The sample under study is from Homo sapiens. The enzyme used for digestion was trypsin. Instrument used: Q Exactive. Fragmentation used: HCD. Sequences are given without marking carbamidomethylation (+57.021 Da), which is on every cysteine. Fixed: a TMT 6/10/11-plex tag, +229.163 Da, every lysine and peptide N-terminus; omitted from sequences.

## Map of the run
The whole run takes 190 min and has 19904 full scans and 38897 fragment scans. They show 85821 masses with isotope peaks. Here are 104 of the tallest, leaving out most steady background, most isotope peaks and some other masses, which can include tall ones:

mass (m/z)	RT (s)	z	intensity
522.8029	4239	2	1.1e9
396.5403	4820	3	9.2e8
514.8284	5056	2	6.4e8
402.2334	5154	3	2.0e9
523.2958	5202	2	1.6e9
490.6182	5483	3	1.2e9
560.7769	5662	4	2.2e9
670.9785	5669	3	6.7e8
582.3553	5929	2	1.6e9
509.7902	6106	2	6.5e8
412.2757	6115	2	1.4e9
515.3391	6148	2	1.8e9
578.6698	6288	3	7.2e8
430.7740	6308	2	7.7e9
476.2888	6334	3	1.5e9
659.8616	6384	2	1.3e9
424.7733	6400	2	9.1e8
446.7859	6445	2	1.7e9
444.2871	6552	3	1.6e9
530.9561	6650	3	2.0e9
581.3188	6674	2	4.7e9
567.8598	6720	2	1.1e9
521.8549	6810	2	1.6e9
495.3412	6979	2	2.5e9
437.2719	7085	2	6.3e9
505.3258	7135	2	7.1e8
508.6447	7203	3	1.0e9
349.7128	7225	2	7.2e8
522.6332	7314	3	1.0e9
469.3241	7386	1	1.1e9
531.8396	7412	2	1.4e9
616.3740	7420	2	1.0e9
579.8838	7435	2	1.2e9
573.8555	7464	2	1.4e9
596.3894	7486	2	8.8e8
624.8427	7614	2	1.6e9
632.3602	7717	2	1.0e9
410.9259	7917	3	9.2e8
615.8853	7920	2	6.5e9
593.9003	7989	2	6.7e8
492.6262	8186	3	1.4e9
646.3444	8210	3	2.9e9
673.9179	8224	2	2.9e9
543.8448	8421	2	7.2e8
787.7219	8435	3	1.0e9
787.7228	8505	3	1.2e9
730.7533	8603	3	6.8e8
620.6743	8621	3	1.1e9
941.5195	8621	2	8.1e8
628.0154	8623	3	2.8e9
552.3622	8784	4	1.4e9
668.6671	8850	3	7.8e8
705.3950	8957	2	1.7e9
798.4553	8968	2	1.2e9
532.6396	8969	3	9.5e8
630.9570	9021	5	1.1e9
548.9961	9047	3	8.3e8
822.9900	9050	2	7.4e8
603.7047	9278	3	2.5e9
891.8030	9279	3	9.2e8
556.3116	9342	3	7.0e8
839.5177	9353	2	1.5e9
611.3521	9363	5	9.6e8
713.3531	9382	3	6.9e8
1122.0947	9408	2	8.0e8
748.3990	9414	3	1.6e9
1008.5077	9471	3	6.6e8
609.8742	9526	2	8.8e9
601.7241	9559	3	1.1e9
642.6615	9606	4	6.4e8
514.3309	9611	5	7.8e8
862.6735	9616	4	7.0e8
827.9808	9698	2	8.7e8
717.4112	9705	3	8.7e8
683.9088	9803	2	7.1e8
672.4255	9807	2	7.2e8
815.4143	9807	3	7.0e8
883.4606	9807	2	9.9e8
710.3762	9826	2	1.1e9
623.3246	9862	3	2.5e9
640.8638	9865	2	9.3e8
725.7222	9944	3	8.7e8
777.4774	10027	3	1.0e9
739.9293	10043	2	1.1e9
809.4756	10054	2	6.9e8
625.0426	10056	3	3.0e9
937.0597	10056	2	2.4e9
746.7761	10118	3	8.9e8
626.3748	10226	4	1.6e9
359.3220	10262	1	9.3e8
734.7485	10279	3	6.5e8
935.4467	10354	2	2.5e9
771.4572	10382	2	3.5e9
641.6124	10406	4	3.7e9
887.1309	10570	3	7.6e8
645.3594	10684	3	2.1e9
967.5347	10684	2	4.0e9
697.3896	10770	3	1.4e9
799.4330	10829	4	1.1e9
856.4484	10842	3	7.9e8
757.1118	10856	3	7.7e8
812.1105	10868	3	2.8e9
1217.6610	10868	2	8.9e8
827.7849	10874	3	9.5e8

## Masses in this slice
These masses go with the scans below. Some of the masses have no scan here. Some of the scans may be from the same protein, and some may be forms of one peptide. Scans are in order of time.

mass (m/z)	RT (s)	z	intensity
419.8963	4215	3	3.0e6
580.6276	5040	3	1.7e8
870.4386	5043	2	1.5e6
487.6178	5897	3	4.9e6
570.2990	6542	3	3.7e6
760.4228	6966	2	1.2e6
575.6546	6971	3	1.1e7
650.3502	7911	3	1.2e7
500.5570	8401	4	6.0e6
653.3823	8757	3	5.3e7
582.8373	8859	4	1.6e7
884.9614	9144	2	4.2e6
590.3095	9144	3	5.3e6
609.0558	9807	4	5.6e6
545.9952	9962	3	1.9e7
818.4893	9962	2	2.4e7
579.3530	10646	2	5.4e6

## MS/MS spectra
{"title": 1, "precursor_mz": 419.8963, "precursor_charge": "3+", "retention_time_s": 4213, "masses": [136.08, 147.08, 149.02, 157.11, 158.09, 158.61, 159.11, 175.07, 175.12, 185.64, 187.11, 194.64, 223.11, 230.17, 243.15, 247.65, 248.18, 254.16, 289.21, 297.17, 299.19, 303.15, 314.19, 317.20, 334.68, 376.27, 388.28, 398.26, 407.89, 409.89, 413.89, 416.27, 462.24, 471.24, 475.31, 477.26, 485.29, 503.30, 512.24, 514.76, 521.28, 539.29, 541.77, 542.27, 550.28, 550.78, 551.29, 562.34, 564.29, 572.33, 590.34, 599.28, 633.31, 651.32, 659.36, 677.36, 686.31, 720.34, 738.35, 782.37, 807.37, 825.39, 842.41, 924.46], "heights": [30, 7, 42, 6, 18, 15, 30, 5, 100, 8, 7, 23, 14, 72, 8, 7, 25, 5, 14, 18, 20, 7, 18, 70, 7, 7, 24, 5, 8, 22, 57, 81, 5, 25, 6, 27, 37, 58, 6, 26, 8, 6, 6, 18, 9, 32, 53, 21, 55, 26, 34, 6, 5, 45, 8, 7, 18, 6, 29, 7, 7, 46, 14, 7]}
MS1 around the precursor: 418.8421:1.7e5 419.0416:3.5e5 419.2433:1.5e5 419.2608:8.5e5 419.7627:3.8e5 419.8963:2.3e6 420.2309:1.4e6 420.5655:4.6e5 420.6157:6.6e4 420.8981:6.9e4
Fragment annotation: 136.08: Imm-Y, 147.08: int. SS-CO, 157.11: y1-H2O, 158.09: y1-NH3, 159.11: int. VS-CO, 175.07: int. SS, 175.12: y1, 187.11: int. VS, 230.17: whole tag, 247.65: y3++, 289.21: a1, 314.19: y2-NH3, 317.20: b1, 334.68: y5++, 388.28: a2, 398.26: b2-H2O, 413.89: precursor-H2O+++, 416.27: b2, 462.24: y8-H2O++, 471.24: y8++, 475.31: a3, 477.26: y3-NH3, 485.29: b3-H2O, 503.30: b3, 562.34: a4, 564.29: y4-NH3, 572.33: b4-H2O, 590.34: b4, 651.32: y5-NH3, 659.36: b5-H2O, 677.36: b5, 738.35: y6-NH3, 825.39: y7-NH3, 842.41: y7, 924.46: y8-NH3
Ranking:
1. SVSSSSYRR: 0.99

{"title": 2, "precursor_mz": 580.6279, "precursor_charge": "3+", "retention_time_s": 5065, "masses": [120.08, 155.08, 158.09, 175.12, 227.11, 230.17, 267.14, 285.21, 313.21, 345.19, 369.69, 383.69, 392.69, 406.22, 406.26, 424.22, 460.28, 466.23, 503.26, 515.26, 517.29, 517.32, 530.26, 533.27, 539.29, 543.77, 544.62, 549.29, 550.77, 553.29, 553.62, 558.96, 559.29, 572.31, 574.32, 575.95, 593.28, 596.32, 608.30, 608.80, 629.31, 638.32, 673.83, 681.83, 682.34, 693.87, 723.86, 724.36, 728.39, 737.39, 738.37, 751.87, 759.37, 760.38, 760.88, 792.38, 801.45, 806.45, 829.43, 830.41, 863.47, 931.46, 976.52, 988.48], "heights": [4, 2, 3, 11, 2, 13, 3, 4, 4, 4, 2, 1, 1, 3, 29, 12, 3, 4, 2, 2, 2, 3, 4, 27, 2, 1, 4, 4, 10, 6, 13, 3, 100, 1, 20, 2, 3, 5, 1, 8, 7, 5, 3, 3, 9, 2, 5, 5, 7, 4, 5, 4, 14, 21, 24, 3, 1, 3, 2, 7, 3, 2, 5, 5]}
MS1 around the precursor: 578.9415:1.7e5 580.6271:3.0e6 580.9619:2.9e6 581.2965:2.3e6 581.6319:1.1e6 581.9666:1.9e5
Fragment annotation: 120.08: Imm-F, 158.09: y1-NH3, 175.12: y1, 230.17: whole tag, 267.14: y5++, 345.19: y6++, 424.22: y8++, 460.28: b2-CH4SO, 466.23: y9-NH3++, 503.26: y10++, 515.26: y5-H2O, 533.27: y5, 559.29: precursor-CH4SO+++, 574.32: b4-CH4SO, 608.80: y13++, 638.32: b4, 673.83: y14-NH3++, 682.34: y14++, 728.39: b6-CH4SO, 759.37: y7-NH3, 792.38: b6, 829.43: b7-CH4SO, 830.41: y8-NH3, 931.46: y9-NH3, 988.48: y10-NH3
Ranking:
1. M[+15.9949]FGGPGTASRPSSSR: 0.99

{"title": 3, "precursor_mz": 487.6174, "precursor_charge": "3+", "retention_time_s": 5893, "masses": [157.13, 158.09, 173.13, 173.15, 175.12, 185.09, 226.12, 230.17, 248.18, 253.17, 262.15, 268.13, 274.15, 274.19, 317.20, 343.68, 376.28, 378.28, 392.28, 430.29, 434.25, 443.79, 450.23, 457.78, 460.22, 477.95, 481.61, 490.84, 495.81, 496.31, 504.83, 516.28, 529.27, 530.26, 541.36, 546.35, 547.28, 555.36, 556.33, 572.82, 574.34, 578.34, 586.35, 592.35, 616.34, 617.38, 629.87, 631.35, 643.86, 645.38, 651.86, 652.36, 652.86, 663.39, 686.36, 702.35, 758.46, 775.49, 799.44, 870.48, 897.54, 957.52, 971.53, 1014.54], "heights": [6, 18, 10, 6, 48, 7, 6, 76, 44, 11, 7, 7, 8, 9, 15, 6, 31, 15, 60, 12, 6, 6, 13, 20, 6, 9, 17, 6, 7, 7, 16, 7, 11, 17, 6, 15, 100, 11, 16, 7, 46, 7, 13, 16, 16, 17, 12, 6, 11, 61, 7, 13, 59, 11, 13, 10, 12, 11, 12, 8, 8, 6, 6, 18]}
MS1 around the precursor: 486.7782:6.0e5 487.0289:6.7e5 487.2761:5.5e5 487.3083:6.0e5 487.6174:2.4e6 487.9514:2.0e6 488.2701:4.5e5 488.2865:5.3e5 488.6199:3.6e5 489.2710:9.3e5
Fragment annotation: 158.09: y1-NH3, 175.12: y1, 185.09: int. PS, 230.17: whole tag, 262.15: y2, 274.15: y5++, 317.20: b1, 343.68: y6-NH3++, 430.29: b2, 450.23: y4, 457.78: b7++, 481.61: precursor-H2O+++, 516.28: y10++, 529.27: y5-H2O, 530.26: y5-NH3, 546.35: a4, 547.28: y5, 556.33: b4-H2O, 572.82: y11++, 574.34: b4, 617.38: a5, 645.38: b5, 686.36: y6-NH3, 758.46: b6, 799.44: y7-NH3, 870.48: y8-NH3, 897.54: b7-NH3, 957.52: y9-NH3, 1014.54: y10-NH3
Ranking:
1. SLGSALRPSTSR: 0.99

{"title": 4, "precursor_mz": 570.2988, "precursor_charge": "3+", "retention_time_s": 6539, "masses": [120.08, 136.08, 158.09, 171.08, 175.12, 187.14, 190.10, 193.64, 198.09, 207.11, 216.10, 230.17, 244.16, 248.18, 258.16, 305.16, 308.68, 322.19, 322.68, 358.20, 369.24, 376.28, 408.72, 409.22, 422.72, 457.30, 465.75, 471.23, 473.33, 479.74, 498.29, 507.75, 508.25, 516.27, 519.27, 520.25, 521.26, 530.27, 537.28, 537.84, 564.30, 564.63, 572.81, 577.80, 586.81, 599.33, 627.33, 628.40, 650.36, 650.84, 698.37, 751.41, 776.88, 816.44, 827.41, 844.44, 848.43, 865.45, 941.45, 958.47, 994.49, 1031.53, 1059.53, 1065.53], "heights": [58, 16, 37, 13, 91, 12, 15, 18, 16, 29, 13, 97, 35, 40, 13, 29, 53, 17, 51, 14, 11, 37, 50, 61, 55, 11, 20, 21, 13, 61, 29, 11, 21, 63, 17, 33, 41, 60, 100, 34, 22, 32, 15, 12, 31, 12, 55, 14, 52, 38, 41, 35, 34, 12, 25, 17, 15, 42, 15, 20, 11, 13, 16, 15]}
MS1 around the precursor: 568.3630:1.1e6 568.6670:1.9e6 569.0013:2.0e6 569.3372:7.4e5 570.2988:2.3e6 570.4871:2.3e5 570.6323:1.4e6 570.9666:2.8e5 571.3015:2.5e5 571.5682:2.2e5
Fragment annotation: 120.08: Imm-F, 158.09: y1-NH3, 175.12: y1, 193.64: b1++, 198.09: int. NT-H2O, 216.10: int. NT, 230.17: whole tag, 258.16: b2++, 305.16: y2-NH3, 322.19: y2, 322.68: b3++, 358.20: b4++, 409.22: y3, 422.72: b5++, 471.23: b6-NH3++, 479.74: b6++, 498.29: b2-NH3, 519.27: y4-H2O, 520.25: y4-NH3, 521.26: b7-H2O++, 530.27: b7++, 537.28: y4, 564.30: precursor-H2O+++, 564.63: precursor-NH3+++, 577.80: b8-H2O++, 586.81: b8++, 627.33: b3-NH3, 650.36: y5, 650.84: b9++, 698.37: b4-NH3, 751.41: y6, 816.44: a5, 827.41: b5-NH3, 844.44: b5, 848.43: y7-NH3, 865.45: y7, 941.45: b6-NH3, 958.47: b6, 994.49: y8, 1031.53: a7, 1059.53: b7, 1065.53: y9
Ranking:
1. REEAENTLQSFR: 0.99

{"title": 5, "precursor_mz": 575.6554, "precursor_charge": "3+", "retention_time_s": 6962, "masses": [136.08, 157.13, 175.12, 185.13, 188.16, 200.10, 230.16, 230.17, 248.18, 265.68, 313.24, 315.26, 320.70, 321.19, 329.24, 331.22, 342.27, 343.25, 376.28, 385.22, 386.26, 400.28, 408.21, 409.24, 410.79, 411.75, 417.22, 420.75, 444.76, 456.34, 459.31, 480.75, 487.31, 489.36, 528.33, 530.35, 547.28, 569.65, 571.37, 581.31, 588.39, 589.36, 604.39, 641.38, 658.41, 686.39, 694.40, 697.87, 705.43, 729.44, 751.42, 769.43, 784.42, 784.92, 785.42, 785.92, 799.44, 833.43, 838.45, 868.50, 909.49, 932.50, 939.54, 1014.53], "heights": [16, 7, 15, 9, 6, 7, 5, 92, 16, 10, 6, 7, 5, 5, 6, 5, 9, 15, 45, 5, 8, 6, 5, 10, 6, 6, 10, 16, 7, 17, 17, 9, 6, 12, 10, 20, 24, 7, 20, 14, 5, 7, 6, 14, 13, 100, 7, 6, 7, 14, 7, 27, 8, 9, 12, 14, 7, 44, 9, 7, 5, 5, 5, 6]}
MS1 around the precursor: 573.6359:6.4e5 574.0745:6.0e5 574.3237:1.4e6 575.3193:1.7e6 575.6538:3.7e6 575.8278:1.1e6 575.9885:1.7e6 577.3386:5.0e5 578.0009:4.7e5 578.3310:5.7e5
Against scan 3, the neutral mass is about 264.11 Da heavier. Recurring here: scan 3's y1 and y5. Shifted by that mass: that scan's b1 to 581.31 (b3 here), b2 to 694.40 (b4 here), b4 to 838.45 (b6 here), b5 to 909.49 (b7 here).
Fragment annotation: 136.08: Imm-Y, 175.12: y1, 230.17: whole tag, 331.22: b1, 547.28: y5, 569.65: precursor-H2O+++, 581.31: b3, 694.40: b4, 697.87: y13++, 751.42: b5, 799.44: y7-NH3, 838.45: b6, 909.49: b7, 1014.53: y10-NH3
Ranking:
1. TYSLGSALRPSTSR: 0.90

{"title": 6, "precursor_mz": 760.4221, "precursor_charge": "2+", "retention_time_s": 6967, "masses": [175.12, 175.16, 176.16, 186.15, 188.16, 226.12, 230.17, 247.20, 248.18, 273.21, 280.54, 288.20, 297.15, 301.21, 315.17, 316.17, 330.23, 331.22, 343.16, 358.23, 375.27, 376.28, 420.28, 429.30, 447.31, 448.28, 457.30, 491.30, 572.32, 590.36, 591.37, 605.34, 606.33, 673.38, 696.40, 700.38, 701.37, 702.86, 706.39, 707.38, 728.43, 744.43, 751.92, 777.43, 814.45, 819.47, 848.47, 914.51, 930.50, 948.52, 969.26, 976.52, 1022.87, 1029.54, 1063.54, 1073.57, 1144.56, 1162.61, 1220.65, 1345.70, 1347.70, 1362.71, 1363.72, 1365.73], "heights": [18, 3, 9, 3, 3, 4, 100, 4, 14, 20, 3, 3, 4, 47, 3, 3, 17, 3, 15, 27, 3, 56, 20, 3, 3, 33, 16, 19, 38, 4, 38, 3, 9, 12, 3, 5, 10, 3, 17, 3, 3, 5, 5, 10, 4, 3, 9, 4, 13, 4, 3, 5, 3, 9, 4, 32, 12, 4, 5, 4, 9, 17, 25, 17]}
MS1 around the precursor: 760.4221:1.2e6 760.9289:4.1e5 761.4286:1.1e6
Fragment annotation: 230.17: whole tag, 330.23: a1, 358.23: b1, 376.28: y1, 429.30: a2, 457.30: b2, 491.30: y2, 572.32: b3, 605.34: y3, 701.37: b4, 706.39: y4, 751.92: precursor-NH3++, 814.45: b5, 819.47: y5, 948.52: y6, 1029.54: b7, 1063.54: y7, 1144.56: b8, 1162.61: y8
Ranking:
1. QVDQ[+0.9840]LTNDK: 0.90
2. QVDQLTN[+0.9840]DK: 0.10

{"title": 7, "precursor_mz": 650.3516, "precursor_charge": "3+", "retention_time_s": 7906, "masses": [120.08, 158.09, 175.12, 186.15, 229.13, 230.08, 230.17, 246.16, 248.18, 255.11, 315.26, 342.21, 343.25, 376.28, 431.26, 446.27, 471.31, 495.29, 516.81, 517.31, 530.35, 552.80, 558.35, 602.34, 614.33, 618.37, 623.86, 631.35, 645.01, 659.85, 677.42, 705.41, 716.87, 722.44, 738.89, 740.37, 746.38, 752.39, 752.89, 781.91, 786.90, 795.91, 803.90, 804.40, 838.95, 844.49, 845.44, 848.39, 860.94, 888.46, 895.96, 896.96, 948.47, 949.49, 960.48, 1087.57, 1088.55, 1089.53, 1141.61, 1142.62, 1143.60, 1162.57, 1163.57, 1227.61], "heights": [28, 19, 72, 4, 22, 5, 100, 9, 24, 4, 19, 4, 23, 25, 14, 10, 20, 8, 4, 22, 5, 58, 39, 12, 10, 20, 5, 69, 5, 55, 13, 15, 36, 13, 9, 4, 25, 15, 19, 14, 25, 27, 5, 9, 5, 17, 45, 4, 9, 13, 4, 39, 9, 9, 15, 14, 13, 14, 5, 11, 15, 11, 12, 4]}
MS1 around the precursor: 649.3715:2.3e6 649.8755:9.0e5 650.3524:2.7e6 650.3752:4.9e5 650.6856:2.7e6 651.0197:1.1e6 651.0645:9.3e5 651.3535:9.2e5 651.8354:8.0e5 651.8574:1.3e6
Fragment annotation: 120.08: Imm-F, 158.09: y1-NH3, 175.12: y1, 229.13: y2-NH3, 230.08: int. DN, 230.17: whole tag, 246.16: y2, 315.26: a1, 342.21: y3-NH3, 343.25: b1, 431.26: b5++, 446.27: y4, 471.31: b2, 495.29: b6++, 517.31: y5, 530.35: a3, 552.80: b7++, 558.35: b3, 602.34: b8++, 614.33: y6-NH3, 631.35: y6, 659.85: b9++, 677.42: a4, 705.41: b4, 716.87: b10++, 746.38: y7, 752.39: b11++, 752.89: b11++ M+1, 786.90: b12-H2O++, 795.91: b12++, 803.90: y14++, 804.40: y14++ M+1, 844.49: b5-NH3, 845.44: y8, 960.48: y9, 1087.57: b7-NH3, 1227.61: y11-NH3
Ranking:
1. LQSFRQDVDNASLAR: 0.99

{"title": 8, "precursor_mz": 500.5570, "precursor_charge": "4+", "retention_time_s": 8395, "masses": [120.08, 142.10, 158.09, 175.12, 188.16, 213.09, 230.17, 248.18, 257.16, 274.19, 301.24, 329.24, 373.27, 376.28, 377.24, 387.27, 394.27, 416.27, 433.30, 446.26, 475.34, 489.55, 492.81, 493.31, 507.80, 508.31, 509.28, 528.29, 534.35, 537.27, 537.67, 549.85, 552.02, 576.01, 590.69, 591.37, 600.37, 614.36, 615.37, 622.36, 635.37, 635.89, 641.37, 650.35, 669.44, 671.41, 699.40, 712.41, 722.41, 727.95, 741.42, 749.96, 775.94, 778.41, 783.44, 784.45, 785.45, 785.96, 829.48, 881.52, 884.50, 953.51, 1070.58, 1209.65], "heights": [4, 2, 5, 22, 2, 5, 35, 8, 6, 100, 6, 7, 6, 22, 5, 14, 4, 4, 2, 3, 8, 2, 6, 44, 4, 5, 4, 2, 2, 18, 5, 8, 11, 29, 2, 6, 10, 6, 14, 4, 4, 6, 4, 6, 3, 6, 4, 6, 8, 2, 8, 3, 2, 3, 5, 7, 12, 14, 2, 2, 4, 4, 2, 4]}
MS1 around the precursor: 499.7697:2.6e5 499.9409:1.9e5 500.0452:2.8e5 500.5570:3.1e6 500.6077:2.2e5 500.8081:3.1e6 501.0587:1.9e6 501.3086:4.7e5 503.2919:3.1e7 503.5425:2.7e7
Fragment annotation: 158.09: y1-NH3, 175.12: y1, 213.09: int. PD, 230.17: whole tag, 257.16: y2-NH3, 274.19: y2, 301.24: a1, 329.24: b1, 387.27: b3++, 416.27: b2, 493.31: b5++, 507.80: y9++, 508.31: y9++ M+1, 528.29: y4-NH3, 537.67: b11+++, 549.85: b6++, 576.01: b12+++, 591.37: b7-H2O++, 600.37: b7++, 635.89: b8++, 641.37: y5-NH3, 671.41: b9++, 712.41: y6-NH3, 727.95: b10++, 783.44: y7-NH3, 884.50: y8-NH3, 1209.65: y11-NH3
Ranking:
1. VSKPDLTAALRDVR: 0.99

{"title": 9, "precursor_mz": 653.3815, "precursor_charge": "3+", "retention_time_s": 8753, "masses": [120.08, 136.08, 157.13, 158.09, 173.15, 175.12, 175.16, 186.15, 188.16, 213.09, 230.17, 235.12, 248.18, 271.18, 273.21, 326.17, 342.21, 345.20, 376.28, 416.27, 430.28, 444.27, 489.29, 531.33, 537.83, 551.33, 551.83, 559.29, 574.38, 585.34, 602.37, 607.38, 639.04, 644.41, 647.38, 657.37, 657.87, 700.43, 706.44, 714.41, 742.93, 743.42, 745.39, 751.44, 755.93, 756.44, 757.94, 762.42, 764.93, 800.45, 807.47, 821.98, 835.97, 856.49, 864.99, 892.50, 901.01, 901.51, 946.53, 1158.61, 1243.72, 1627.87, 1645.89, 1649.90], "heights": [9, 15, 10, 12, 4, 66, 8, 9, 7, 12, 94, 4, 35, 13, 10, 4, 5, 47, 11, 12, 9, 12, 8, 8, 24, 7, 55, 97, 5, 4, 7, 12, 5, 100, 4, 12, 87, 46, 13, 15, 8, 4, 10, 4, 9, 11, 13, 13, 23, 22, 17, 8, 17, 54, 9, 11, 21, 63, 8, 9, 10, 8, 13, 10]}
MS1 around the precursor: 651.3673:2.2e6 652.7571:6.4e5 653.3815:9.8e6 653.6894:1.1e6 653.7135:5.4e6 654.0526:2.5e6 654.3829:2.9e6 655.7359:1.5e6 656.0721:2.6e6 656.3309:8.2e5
Fragment annotation: 158.09: y1-NH3, 175.12: y1, 213.09: int. PD, 230.17: whole tag, 271.18: y2-NH3, 326.17: int. PDL, 342.21: y3-NH3, 345.20: b1, 416.27: a2, 430.28: y4, 444.27: b2, 531.33: y5, 551.83: b6++, 559.29: b3, 607.38: y9++, 644.41: y6, 647.38: precursor-H2O+++, 657.87: b8++, 700.43: y11++, 714.41: b9++, 745.39: b5, 755.93: b10-H2O++, 757.94: y12++, 764.93: b10++, 800.45: b11++, 807.47: y13++, 835.97: b12++, 856.49: y8
Ranking:
1. DVDVSKPDLTAALR: 0.99

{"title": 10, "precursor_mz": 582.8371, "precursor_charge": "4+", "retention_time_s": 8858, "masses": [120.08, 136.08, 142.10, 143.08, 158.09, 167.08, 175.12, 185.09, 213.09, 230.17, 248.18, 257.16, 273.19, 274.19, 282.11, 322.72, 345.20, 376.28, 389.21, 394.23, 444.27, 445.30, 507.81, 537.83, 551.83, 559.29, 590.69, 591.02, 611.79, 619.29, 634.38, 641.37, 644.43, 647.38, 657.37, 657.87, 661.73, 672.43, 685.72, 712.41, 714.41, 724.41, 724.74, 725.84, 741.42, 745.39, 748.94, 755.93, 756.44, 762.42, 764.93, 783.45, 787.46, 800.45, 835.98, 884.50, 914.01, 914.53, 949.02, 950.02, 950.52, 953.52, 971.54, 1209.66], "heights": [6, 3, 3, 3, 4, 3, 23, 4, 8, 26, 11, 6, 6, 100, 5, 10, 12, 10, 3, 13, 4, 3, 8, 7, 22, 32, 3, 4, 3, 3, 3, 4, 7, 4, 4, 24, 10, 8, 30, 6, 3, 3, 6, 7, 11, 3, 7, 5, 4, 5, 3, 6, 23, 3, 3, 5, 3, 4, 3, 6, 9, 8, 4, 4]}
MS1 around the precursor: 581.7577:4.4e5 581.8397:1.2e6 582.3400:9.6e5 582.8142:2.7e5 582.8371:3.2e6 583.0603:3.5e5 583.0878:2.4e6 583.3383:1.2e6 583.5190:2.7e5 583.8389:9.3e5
Compared with scan 8, this peptide measures about 329.12 Da heavier. Recurring here: that scan's y1, y2 and y9++. Moved by the same mass, divided by the ion's charge: scan 8's b2 to 745.39 (b5 here), b3++ to 551.83 (b6++ here), b5++ to 657.87 (b8++ here), b6++ to 714.41 (b9++ here), b7++ to 764.93 (b10++ here).
Fragment annotation: 143.08: int. AA, 158.09: y1-NH3, 175.12: y1, 185.09: int. PD-CO, 213.09: int. PD, 230.17: whole tag, 257.16: y2-NH3, 274.19: y2, 345.20: b1, 389.21: y3, 444.27: b2, 445.30: int. SK, 507.81: y9++, 551.83: b6++, 559.29: b3, 590.69: y14+++, 591.02: y14+++ M+1, 641.37: y5-NH3, 647.38: b14+++, 657.37: int. SKPD, 657.87: b8++, 685.72: b15+++, 712.41: y6-NH3, 714.41: b9++, 745.39: b5, 755.93: b10-H2O++, 764.93: b10++, 783.45: y7-NH3, 800.45: b11++, 835.98: b12++, 884.50: y8-NH3, 1209.66: y11-NH3
Ranking:
1. DVDVSKPDLTAALRDVR: 0.99

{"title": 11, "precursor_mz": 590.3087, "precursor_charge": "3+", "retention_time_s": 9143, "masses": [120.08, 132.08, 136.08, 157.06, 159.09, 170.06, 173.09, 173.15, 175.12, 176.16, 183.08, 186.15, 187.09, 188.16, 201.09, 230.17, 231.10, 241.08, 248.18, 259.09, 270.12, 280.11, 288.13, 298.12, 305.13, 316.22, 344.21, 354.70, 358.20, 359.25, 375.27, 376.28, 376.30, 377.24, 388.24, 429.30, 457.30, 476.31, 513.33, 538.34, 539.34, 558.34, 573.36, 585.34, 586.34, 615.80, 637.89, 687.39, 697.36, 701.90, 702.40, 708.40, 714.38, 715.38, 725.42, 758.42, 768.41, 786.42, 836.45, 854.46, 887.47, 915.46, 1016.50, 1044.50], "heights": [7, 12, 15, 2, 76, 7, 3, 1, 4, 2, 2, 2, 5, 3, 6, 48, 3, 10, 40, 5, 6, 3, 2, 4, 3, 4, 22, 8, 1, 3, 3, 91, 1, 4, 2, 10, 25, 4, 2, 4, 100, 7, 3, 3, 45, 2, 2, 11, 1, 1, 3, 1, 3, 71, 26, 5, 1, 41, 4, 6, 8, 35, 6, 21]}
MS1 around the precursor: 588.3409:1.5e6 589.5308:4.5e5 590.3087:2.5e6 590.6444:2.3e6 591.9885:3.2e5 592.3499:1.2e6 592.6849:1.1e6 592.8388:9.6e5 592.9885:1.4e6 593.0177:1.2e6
Fragment annotation: 136.08: Imm-Y, 159.09: Imm-W, 173.09: int. EA-CO, 183.08: int. EA-H2O, 201.09: int. EA, 230.17: whole tag, 231.10: int. Q[+0.9840]E-CO, 241.08: int. Q[+0.9840]E-H2O, 259.09: int. Q[+0.9840]E, 316.22: a1, 344.21: b1, 354.70: y3-NH3++, 359.25: y1-NH3, 376.28: y1, 429.30: a2, 457.30: b2, 539.34: y2, 558.34: a3, 586.34: b3, 687.39: a4, 708.40: y3-NH3, 715.38: b4, 725.42: y3, 758.42: a5, 768.41: b5-H2O, 786.42: b5, 836.45: y4-H2O, 854.46: y4, 887.47: a6, 915.46: b6, 1016.50: a7, 1044.50: b7
Ranking:
1. NLQ[+0.9840]EAEEWYK: 0.99

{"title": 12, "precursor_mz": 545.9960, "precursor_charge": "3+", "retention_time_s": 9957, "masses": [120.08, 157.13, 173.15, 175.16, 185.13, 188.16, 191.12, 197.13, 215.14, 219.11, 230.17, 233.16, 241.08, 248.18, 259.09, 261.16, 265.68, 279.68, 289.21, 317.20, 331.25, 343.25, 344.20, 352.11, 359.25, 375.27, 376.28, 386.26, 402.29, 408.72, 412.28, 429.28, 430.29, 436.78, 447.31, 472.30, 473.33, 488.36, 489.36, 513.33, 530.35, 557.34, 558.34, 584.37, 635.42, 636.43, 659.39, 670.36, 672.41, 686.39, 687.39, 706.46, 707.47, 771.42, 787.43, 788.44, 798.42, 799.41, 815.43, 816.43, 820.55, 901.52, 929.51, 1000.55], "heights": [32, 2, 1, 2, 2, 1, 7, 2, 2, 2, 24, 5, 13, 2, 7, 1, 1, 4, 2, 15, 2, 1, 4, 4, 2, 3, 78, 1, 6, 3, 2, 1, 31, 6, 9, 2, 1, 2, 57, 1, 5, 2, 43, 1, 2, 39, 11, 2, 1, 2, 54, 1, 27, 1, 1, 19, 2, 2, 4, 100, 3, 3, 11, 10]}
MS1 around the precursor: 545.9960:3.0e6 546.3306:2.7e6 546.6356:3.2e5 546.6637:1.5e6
Fragment annotation: 120.08: Imm-F, 157.13: int. IA-CO, 185.13: int. IA, 191.12: int. AF-CO, 219.11: int. AF, 230.17: whole tag, 233.16: int. FL-CO, 241.08: int. EE-H2O, 259.09: int. EE, 261.16: int. FL, 289.21: a1, 317.20: b1, 359.25: y1-NH3, 376.28: y1, 402.29: a2, 412.28: b2-H2O, 430.29: b2, 489.36: y2, 530.35: a3, 558.34: b3, 636.43: y3, 659.39: a4, 670.36: b4-NH3, 687.39: b4, 707.47: y4, 788.44: a5, 798.42: b5-H2O, 799.41: b5-NH3, 816.43: b5, 820.55: y5, 901.52: a6, 929.51: b6, 1000.55: b7
Ranking:
1. SLQEEIAFLK: 0.99

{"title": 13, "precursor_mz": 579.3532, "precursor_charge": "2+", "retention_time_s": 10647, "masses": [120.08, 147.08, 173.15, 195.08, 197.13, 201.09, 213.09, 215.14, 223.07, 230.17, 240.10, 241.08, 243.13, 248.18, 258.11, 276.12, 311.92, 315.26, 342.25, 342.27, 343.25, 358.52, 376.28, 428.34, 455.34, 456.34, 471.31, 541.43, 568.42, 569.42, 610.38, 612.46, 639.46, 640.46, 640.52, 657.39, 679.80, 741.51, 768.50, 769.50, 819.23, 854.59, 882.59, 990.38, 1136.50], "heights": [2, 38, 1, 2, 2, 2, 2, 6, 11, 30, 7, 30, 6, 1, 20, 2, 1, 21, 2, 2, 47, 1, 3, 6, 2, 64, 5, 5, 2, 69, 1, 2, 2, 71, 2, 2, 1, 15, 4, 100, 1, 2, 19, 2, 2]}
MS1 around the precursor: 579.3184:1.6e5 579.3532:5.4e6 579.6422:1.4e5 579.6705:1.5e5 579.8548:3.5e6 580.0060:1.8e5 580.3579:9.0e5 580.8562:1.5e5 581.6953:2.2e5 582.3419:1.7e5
Fragment annotation: 147.08: y1, 201.09: int. AE, 215.14: int. EL-CO, 230.17: whole tag, 243.13: int. EL, 258.11: y2-H2O, 276.12: y2, 315.26: a1, 343.25: b1, 428.34: a2, 456.34: b2, 541.43: a3, 569.42: b3, 612.46: a4, 640.46: b4, 741.51: a5, 769.50: b5, 854.59: a6, 882.59: b6
Ranking:
1. ILLAELEQ: 0.99

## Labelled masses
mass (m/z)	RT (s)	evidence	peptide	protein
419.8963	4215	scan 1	SVSSSSYRR	VIM
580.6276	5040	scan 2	M[+15.9949]FGGPGTASRPSSSR	VIM
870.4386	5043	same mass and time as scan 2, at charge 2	M[+15.9949]FGGPGTASRPSSSR	VIM
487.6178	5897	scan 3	SLGSALRPSTSR	VIM
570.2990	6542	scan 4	REEAENTLQSFR	VIM
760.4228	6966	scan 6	QVDQ[+0.9840]LTNDK (site uncertain)	VIM
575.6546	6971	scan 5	TYSLGSALRPSTSR	VIM
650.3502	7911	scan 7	LQSFRQDVDNASLAR	VIM
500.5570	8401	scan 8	VSKPDLTAALRDVR	VIM
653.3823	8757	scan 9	DVDVSKPDLTAALR	VIM
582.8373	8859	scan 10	DVDVSKPDLTAALRDVR	VIM
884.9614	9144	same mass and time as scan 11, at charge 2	NLQ[+0.9840]EAEEWYK	VIM (or a close relative)
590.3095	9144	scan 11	NLQ[+0.9840]EAEEWYK	VIM (or a close relative)
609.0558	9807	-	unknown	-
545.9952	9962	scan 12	SLQEEIAFLK	VIM
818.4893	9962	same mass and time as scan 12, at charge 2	SLQEEIAFLK	VIM
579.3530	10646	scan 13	ILLAELEQ	VIM

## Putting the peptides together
- Scans 1, 2, 3, 4, 5, 6, 7, 8, 9, 10, 11, 12 and 13: 13 peptides of Vimentin (VIM, P08670). These scans cover residues 5-28, 37-50, 130-137, 160-168, 196-217, 226-235, 257-273 and 283-292 of its 466 residues. 1 of the peptides could also come from a close relative.